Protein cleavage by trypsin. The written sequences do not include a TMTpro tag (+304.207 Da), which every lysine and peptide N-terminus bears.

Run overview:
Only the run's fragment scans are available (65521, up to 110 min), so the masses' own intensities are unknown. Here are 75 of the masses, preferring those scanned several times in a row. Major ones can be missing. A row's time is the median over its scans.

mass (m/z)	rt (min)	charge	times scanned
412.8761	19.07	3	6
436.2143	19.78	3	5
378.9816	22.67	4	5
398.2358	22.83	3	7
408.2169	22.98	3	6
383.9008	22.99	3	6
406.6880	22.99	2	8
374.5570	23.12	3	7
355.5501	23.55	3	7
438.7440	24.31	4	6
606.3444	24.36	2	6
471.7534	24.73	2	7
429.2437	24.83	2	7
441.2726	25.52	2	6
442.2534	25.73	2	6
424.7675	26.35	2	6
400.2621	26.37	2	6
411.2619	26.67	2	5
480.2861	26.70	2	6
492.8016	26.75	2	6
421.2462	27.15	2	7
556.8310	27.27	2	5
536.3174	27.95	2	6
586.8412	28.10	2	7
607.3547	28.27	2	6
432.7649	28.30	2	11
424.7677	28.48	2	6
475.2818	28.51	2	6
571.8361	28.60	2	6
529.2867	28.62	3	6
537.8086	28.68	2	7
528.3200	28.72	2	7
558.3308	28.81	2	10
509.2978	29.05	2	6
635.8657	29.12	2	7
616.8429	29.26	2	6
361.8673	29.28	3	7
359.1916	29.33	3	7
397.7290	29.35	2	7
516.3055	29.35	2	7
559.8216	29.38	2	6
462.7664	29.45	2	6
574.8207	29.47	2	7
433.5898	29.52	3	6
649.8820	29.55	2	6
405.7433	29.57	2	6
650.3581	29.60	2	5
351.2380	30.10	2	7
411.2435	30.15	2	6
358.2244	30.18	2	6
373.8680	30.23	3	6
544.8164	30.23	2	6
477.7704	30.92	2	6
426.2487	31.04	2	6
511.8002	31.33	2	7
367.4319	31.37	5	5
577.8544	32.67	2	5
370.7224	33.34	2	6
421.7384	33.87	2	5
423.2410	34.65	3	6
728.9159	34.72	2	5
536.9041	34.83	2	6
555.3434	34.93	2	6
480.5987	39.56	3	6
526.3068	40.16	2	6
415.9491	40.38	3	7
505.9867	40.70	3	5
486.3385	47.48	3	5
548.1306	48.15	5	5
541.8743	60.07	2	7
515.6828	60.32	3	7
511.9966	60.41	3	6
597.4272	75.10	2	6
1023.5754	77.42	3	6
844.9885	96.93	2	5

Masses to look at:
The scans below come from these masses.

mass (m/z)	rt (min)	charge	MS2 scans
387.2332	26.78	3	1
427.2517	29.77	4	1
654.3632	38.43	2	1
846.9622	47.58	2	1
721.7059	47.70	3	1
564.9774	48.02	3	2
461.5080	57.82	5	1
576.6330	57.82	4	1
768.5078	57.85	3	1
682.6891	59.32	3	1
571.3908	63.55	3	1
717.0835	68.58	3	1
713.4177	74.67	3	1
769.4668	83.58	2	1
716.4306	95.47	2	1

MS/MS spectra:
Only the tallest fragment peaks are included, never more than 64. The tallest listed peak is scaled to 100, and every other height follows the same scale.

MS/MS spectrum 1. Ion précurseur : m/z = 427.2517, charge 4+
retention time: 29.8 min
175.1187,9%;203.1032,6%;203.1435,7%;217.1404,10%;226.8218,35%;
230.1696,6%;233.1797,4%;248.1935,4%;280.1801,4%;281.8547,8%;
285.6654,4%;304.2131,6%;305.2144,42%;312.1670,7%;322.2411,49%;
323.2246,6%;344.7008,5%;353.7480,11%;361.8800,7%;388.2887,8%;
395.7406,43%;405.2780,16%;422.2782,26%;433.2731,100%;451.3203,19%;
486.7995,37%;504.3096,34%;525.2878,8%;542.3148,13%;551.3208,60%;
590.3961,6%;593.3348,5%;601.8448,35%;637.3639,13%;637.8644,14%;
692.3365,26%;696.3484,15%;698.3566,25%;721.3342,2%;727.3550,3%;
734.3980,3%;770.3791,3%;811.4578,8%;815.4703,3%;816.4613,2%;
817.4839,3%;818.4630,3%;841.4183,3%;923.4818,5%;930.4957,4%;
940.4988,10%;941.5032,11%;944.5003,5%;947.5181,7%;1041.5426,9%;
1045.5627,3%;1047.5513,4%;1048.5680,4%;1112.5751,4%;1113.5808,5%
Candidate sequences:
1. QATEEHVRK: almost certain, 99%
What each peak is: y2^3+ 203.1435, y4^3+ 281.8547, y2^2+ 304.2131, cleaved tag 305.2144, y3^2+ 353.7480, a1 405.2780, y4^2+ 422.2782, b1 433.2731, y1 451.3203, y5^2+ 486.7995, b2 504.3096, y6-H2O^2+ 542.3148, y6^2+ 551.3208, y2-NH3 590.3961, y7-NH3^2+ 593.3348, y7^2+ 601.8448, y8^2+ 637.3639, y8^2+ M+1 637.8644, b4 734.3980

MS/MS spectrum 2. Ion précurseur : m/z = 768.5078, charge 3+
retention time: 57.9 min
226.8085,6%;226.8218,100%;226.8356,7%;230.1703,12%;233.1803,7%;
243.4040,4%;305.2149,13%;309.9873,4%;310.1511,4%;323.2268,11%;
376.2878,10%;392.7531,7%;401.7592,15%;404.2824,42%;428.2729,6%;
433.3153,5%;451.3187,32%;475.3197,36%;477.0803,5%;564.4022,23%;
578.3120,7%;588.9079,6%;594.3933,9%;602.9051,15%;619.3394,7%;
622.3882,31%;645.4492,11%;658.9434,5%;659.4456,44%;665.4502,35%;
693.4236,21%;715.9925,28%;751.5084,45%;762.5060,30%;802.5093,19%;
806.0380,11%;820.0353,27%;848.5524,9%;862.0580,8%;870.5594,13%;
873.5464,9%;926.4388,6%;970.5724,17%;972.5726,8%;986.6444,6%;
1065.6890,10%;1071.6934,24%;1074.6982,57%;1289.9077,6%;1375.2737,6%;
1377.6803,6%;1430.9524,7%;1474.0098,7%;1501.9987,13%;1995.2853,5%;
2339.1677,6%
Candidate sequences:
1. RKPTIIIAHTLK: almost certain, 99%
What each peak is: cleaved tag 305.2149, int. AHT 310.1511, y4-H2O^2+ 392.7531, y4^2+ 401.7592, y5-H2O^2+ 428.2729, a1 433.3153, y1 451.3187, y2 564.4022, b5-NH3^2+ 594.3933, b5^2+ 602.9051, b6^2+ 659.4456, y3 665.4502, b7^2+ 715.9925, b8^2+ 751.5084, prec-H2O^3+ 762.5060, y4 802.5093, b9^2+ 820.0353, b10^2+ 870.5594, y5 873.5464, b4-NH3 1074.6982, a8 1474.0098, b8 1501.9987

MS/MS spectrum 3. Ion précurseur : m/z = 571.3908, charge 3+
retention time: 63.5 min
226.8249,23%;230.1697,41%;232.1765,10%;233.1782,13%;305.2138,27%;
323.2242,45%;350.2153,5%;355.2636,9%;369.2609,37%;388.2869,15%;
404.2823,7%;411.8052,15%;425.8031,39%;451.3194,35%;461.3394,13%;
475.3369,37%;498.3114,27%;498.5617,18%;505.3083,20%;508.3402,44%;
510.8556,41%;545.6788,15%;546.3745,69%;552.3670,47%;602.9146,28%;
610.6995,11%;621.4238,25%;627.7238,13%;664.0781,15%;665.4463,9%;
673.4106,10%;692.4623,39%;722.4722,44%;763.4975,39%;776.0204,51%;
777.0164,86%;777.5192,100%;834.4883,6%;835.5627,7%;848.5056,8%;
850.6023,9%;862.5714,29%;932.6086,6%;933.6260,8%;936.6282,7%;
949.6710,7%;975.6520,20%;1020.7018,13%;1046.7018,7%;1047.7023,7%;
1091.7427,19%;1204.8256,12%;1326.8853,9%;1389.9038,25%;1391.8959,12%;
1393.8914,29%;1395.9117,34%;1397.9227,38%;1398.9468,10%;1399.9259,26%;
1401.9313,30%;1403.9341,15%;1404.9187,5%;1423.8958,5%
Candidate sequences:
1. KIVAAIKG: almost certain, 99%
What each peak is: cleaved tag 305.2138, b1^2+ 369.2609, b2^2+ 425.8031, b3^2+ 475.3369, y2 508.3402, b4^2+ 510.8556, b5^2+ 546.3745, b6^2+ 602.9146, y3 621.4238, y4 692.4623, y5 763.4975, b2 850.6023, y6 862.5714, b3 949.6710, y7 975.6520, b4 1020.7018, b5 1091.7427, b6 1204.8256

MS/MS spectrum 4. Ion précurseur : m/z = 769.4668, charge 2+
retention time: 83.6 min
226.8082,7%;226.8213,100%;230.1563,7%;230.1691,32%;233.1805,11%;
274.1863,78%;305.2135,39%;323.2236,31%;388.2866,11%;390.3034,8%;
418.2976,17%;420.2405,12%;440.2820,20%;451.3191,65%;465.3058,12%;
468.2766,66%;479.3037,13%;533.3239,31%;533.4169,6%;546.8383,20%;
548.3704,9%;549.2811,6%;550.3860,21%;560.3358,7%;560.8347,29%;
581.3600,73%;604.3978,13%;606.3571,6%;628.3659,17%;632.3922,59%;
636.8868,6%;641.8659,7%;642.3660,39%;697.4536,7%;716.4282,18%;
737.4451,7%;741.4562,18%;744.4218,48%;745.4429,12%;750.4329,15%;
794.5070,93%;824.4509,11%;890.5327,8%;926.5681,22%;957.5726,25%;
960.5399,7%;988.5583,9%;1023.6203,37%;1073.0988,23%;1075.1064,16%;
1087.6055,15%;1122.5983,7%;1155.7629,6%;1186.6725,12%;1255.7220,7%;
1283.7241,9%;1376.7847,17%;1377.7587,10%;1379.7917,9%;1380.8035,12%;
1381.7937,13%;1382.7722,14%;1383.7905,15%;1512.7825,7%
Candidate sequences:
1. YLYPFVK: almost certain, 99%
What each peak is: cleaved tag 305.2135, a1 440.2820, y1 451.3191, b1 468.2766, y2 550.3860, b2 581.3600, y3 697.4536, a3 716.4282, b3 744.4218, y4 794.5070, y5 957.5726, b6 1087.6055

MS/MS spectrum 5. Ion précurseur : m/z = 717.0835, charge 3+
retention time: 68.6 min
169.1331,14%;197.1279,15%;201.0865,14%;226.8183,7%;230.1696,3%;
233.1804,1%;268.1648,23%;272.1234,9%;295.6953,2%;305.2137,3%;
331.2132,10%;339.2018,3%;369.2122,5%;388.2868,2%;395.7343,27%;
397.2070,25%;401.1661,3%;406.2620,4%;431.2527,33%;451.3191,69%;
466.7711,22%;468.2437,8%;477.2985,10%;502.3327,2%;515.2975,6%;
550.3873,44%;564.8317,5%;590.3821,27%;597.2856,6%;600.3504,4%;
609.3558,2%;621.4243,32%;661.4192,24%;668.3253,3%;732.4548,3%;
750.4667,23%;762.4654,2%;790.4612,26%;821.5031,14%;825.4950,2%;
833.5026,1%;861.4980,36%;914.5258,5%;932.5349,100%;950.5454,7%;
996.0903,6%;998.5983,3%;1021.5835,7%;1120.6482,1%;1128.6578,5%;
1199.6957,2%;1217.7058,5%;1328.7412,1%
Candidate sequences:
1. TAIAEAAPVAEAEAVK: almost certain, 99%
What each peak is: int. PV-CO 169.1331, int. PV 197.1279, int. AE 201.0865, int. APV 268.1648, int. AEA 272.1234, cleaved tag 305.2137, int. AAPV 339.2018, int. PVAE 397.2070, int. AEAE 401.1661, b1 406.2620, y1 451.3191, y6-H2O^2+ 466.7711, int. PVAEA 468.2437, b2 477.2985, y2 550.3873, b3 590.3821, int. PVAEAE 597.2856, y9-H2O^2+ 600.3504, y9^2+ 609.3558, y3 621.4243, b4 661.4192, y4-H2O 732.4548, y4 750.4667, a5 762.4654, b5 790.4612, y5 821.5031, a6 833.5026, b6 861.4980, b7-H2O 914.5258, b7 932.5349, y6 950.5454, y7 1021.5835, y8 1120.6482, b9 1128.6578, b10 1199.6957, y9 1217.7058, b11 1328.7412

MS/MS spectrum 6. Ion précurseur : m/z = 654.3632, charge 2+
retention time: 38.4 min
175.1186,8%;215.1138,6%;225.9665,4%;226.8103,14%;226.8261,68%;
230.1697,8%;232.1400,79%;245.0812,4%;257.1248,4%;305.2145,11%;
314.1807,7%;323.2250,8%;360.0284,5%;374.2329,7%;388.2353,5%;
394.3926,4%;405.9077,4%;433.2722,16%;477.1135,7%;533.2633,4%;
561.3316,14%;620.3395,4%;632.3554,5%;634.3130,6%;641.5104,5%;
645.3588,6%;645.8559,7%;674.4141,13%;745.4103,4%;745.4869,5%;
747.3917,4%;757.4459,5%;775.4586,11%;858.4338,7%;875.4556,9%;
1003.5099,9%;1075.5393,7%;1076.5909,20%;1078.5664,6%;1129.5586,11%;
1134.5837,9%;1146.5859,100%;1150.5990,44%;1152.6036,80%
Candidate sequences:
1. QQLTVSDGR: almost certain, 99%
What each peak is: y1 175.1186, y2-NH3 215.1138, y2 232.1400, cleaved tag 305.2145, b1 433.2722, y5 533.2633, b2 561.3316, y6 634.3130, prec-H2O^2+ 645.3588, prec-NH3^2+ 645.8559, b3 674.4141, y7 747.3917, b4-H2O 757.4459, b4 775.4586, y8-NH3 858.4338, y8 875.4556, b7 1076.5909

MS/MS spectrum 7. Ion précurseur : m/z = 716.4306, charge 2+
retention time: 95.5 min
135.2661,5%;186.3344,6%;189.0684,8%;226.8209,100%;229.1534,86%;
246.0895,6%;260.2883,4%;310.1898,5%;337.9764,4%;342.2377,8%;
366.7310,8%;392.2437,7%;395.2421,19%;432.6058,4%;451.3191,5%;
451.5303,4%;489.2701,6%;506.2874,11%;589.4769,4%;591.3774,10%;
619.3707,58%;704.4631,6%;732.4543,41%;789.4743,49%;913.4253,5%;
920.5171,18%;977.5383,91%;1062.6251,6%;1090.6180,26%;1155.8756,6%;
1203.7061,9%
Candidate sequences:
1. SNLIGMGILPL: almost certain, 99%
What each peak is: int. GM 189.0684, y2 229.1534, int. GMG 246.0895, y3 342.2377, b1 392.2437, b2 506.2874, a3 591.3774, b3 619.3707, a4 704.4631, b4 732.4543, b5 789.4743, b6 920.5171, b7 977.5383, a8 1062.6251, b8 1090.6180, b9 1203.7061

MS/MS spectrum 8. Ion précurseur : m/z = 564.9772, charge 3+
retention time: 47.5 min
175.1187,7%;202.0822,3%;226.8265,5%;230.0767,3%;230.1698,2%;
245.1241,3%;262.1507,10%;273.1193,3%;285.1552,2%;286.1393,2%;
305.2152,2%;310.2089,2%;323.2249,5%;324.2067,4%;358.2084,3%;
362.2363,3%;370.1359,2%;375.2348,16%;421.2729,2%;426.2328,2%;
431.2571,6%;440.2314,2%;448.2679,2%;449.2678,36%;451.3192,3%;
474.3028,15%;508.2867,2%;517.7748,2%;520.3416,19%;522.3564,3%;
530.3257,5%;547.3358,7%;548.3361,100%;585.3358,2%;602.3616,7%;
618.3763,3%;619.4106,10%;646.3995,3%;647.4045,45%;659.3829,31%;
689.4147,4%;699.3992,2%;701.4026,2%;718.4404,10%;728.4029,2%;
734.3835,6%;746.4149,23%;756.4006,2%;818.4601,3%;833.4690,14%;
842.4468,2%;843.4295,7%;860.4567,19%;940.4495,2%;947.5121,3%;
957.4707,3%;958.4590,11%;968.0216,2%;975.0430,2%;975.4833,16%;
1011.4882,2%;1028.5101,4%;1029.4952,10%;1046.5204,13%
Candidate sequences:
1. GSVVADNSGQVLSR: almost certain, 99%
What each peak is: y1 175.1187, int. NS 202.0822, int. DN 230.0767, y2-NH3 245.1241, y2 262.1507, int. SGQ 273.1193, int. GQV 285.1552, int. VAD 286.1393, cleaved tag 305.2152, y3-NH3 358.2084, b1 362.2363, y3 375.2348, a2 421.2729, b2-H2O 431.2571, b2 449.2678, y4 474.3028, a3 520.3416, b3-H2O 530.3257, b3 548.3361, y5-NH3 585.3358, y5 602.3616, a4 619.4106, b4 647.4045, y6 659.3829, b5 718.4404, y7-H2O 728.4029, y7 746.4149, b6 833.4690, y8-H2O 842.4468, y8-NH3 843.4295, y8 860.4567, b7 947.5121, y9-H2O 957.4707, y9-NH3 958.4590, y9 975.4833, y10-H2O 1028.5101, y10-NH3 1029.4952, y10 1046.5204

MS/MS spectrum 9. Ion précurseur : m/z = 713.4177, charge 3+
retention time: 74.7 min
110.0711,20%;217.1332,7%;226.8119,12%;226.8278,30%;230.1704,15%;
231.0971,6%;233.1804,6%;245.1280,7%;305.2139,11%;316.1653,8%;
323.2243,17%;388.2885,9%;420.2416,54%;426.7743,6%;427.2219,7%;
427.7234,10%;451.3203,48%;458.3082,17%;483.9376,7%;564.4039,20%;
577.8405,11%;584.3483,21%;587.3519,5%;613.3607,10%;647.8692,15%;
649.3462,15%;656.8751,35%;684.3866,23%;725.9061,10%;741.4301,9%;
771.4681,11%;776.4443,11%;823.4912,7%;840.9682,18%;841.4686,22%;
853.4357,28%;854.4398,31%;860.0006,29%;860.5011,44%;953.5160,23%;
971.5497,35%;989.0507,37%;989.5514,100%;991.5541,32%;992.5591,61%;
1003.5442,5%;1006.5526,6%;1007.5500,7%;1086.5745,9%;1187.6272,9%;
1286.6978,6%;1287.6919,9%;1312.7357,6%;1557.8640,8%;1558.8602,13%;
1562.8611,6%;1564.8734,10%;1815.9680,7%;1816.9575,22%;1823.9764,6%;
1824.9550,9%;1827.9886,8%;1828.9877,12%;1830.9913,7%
Candidate sequences:
1. N(deam)KVTDAEIAEVLAR: almost certain, 99%
What each peak is: cleaved tag 305.2139, b1 420.2416, b2^2+ 426.7743, y4 458.3082, b5^2+ 584.3483, y5 587.3519, b7^2+ 684.3866, y7 771.4681, b9^2+ 776.4443, b10^2+ 840.9682, b10^2+ M+1 841.4686, y13^2+ 860.0006, y13^2+ M+1 860.5011, y9 971.5497, y10 1086.5745, y11 1187.6272, y12 1286.6978, y12 M+1 1287.6919

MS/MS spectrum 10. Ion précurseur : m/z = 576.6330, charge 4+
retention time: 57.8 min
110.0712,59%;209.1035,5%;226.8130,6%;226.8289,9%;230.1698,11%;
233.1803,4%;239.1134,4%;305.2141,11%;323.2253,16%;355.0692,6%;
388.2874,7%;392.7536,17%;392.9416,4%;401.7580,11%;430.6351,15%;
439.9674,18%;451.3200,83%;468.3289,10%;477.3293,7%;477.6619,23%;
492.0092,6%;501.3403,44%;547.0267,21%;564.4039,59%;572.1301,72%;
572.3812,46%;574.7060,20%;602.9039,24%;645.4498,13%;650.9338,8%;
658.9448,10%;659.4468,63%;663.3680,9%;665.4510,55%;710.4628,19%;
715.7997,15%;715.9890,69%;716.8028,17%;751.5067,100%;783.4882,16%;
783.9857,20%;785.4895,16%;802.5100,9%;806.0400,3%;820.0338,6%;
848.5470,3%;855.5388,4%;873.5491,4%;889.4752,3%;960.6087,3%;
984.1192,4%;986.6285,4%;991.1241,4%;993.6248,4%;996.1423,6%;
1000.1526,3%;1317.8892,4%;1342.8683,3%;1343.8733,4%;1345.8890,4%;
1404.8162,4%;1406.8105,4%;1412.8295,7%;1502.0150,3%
The same neutral mass as scan 2, in a different charge state and at about the same time. Recurring here: scan 2's b8^2+, b9^2+, y1, y2, y3, y4, y4^2+ and y5.
Candidate sequences:
1. RKPTIIIAHTLK: almost certain, 99%
What each peak is: H immonium 110.0712, int. AH 209.1035, int. HT 239.1134, cleaved tag 305.2141, y4-H2O^2+ 392.7536, y4^2+ 401.7580, b6^3+ 439.9674, y1 451.3200, b7^3+ 477.6619, b8^3+ 501.3403, b9^3+ 547.0267, y2 564.4039, prec-H2O^4+ 572.1301, prec-NH3^4+ 572.3812, b5^2+ 602.9039, b6-NH3^2+ 650.9338, b6^2+ 659.4468, y3 665.4510, b7^2+ 715.9890, b8^2+ 751.5067, y4-NH3 785.4895, y4 802.5100, b9^2+ 820.0338, y5-H2O 855.5388, y5 873.5491, y6 986.6285, b6 1317.8892, b8 1502.0150

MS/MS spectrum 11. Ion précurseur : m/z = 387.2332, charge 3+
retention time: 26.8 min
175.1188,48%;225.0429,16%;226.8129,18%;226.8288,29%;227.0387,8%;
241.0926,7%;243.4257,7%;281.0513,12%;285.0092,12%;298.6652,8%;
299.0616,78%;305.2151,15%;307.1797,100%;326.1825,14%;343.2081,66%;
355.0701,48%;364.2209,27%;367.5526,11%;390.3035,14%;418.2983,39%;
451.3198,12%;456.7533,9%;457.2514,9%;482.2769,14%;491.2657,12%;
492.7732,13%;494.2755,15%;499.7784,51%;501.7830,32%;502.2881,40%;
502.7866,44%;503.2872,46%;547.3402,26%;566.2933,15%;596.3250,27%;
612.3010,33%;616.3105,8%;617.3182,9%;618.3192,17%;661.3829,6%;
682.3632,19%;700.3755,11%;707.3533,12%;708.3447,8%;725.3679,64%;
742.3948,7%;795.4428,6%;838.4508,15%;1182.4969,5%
Candidate sequences:
1. IENRPAR: more likely than not, 80%
2. none of these: less likely, 20%
What each peak is: y1 175.1188, y5-NH3^2+ 298.6652, cleaved tag 305.2151, y5^2+ 307.1797, y3-NH3 326.1825, y3 343.2081, a1 390.3035, b1 418.2983, b2 547.3402, y5-NH3 596.3250, b3 661.3829, y6-NH3 725.3679, y6 742.3948

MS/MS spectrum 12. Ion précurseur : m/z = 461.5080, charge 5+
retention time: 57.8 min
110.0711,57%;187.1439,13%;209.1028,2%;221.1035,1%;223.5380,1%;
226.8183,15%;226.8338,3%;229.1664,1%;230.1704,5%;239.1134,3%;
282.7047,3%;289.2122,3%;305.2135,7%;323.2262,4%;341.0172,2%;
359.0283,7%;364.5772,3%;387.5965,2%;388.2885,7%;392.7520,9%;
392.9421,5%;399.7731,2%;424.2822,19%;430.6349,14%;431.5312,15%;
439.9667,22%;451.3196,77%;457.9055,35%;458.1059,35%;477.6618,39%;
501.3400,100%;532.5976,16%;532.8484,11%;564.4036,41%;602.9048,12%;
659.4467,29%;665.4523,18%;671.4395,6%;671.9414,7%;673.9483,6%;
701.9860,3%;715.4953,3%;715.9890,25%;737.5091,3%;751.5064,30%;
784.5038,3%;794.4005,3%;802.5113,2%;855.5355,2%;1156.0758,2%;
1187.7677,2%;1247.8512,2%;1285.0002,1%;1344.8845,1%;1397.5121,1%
Same neutral mass as scan 10, in a different charge state and at about the same time. Shared peaks include scan 10's b7^2+, b7^3+, b8^2+, b8^3+, y1, y2, y3 and y4.
Candidate sequences:
1. RKPTIIIAHTLK: almost certain, 99%
What each peak is: H immonium 110.0711, int. AH 209.1028, int. HT-H2O 221.1035, int. HT 239.1134, y2^2+ 282.7047, cleaved tag 305.2135, b4^3+ 364.5772, y4-H2O^2+ 392.7520, b6^3+ 439.9667, y1 451.3196, prec-H2O^5+ 457.9055, prec-NH3^5+ 458.1059, b7^3+ 477.6618, b8^3+ 501.3400, y2 564.4036, b5^2+ 602.9048, b6^2+ 659.4467, y3 665.4523, b7^2+ 715.9890, b8^2+ 751.5064, y4-H2O 784.5038, y4 802.5113, y5-H2O 855.5355, b5-NH3 1187.7677

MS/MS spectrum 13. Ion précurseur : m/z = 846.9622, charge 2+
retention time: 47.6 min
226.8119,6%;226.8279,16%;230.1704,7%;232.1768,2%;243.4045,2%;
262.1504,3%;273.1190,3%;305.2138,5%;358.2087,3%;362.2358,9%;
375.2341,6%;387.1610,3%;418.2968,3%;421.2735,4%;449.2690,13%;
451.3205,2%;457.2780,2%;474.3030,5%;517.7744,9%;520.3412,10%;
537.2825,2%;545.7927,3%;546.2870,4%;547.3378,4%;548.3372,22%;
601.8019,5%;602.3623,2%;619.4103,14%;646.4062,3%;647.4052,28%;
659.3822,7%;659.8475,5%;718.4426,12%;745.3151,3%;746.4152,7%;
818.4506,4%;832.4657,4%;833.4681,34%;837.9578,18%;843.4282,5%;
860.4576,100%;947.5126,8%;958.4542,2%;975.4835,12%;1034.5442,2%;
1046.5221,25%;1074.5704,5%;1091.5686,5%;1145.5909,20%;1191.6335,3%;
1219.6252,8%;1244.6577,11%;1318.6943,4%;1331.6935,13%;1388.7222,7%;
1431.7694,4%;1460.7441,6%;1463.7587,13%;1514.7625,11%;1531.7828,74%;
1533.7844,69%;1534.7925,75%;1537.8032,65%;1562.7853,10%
Same neutral mass as scan 8, in a different charge state and at about the same time. The peaks in common include that scan's y3, y4, y5, y6, y7, y8, y9 and y10.
Candidate sequences:
1. GSVVADNSGQVLSR: almost certain, 99%
What each peak is: y2 262.1504, int. SGQ 273.1190, cleaved tag 305.2138, y3-NH3 358.2087, b1 362.2358, y3 375.2341, int. NSGQ 387.1610, a2 421.2735, b2 449.2690, y4-NH3 457.2780, y4 474.3030, a3 520.3412, b3 548.3372, y5 602.3623, a4 619.4103, b4 647.4052, y6 659.3822, b5 718.4426, y7 746.4152, b6 833.4681, prec-H2O^2+ 837.9578, y8-NH3 843.4282, y8 860.4576, b7 947.5126, y9-NH3 958.4542, y9 975.4835, b8 1034.5442, y10 1046.5221, b9 1091.5686, y11 1145.5909, a10 1191.6335, b10 1219.6252, y12 1244.6577, b11 1318.6943, y13 1331.6935, b12 1431.7694

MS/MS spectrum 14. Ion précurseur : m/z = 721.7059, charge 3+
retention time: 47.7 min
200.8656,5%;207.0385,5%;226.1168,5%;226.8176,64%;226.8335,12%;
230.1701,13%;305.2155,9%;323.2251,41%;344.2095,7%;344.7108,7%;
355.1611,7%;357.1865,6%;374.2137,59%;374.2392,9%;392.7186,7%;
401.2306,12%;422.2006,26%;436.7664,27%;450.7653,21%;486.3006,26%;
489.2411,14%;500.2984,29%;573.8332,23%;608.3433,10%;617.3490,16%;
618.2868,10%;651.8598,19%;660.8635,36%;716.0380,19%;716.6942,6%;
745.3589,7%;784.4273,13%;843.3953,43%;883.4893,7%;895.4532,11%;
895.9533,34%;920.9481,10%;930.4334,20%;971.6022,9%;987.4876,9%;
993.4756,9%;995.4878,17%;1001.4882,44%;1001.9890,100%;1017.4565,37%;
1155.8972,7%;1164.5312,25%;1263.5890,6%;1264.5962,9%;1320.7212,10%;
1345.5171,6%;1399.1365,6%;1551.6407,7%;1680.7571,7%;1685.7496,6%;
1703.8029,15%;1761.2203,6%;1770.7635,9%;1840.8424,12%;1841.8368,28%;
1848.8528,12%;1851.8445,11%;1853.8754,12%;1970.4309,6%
Candidate sequences:
1. RPENVVFSSPQEDAQR: almost certain, 99%
What each peak is: int. PQ 226.1168, cleaved tag 305.2155, b3^2+ 344.2095, int. PQE 355.1611, y3-NH3 357.1865, y3 374.2137, b4-NH3^2+ 392.7186, b4^2+ 401.2306, y7^2+ 422.2006, b5^2+ 450.7653, y4 489.2411, b6^2+ 500.2984, b7^2+ 573.8332, b8-H2O^2+ 608.3433, b8^2+ 617.3490, y5 618.2868, b9-H2O^2+ 651.8598, b9^2+ 660.8635, prec-NH3^3+ 716.0380, b4-NH3 784.4273, y7 843.3953, b5-NH3 883.4893, b13^2+ 895.4532, y8 930.4334, y9 1017.4565, y10 1164.5312, y11 1263.5890, y11 M+1 1264.5962, b9 1320.7212

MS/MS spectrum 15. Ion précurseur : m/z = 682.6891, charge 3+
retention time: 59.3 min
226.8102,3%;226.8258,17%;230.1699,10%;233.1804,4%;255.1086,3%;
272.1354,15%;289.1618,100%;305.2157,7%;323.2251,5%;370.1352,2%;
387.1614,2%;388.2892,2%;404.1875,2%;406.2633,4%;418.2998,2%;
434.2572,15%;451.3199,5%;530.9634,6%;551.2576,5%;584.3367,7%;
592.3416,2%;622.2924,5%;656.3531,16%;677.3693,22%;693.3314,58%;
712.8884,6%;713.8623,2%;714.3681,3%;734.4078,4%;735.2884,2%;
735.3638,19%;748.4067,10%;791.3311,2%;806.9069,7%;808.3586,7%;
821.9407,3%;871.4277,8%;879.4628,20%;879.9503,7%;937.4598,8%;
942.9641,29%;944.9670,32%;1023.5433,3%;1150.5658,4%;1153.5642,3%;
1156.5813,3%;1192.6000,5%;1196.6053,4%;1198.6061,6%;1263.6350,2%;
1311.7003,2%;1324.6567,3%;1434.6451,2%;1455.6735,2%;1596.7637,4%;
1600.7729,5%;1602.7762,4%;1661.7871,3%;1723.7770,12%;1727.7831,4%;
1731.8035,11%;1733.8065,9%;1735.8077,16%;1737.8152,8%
Candidate sequences:
1. EWDKADAAFDNR: almost certain, 99%
What each peak is: y2-NH3 272.1354, y2 289.1618, cleaved tag 305.2157, y3-NH3 387.1614, y3 404.1875, a1 406.2633, b1 434.2572, y4 551.2576, b4^2+ 584.3367, a2 592.3416, y5 622.2924, y9^2+ 656.3531, b6^2+ 677.3693, y6 693.3314, b7^2+ 712.8884, y10^2+ 713.8623, y10^2+ M+1 714.3681, b3 735.3638, b8^2+ 748.4067, y7-NH3 791.3311, y11^2+ 806.9069, y7 808.3586, b9^2+ 821.9407, y9 1311.7003

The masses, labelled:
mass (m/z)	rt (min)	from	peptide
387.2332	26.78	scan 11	IENRPAR (uncertain)
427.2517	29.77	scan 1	QATEEHVRK
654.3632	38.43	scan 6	QQLTVSDGR
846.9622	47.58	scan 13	GSVVADNSGQVLSR
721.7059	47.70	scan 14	RPENVVFSSPQEDAQR
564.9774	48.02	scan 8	GSVVADNSGQVLSR
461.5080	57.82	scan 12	RKPTIIIAHTLK
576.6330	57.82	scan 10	RKPTIIIAHTLK
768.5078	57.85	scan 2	RKPTIIIAHTLK
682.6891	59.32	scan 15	EWDKADAAFDNR
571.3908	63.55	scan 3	KIVAAIKG
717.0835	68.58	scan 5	TAIAEAAPVAEAEAVK
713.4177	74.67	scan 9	N(deam)KVTDAEIAEVLAR
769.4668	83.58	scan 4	YLYPFVK
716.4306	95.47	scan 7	SNLIGMGILPL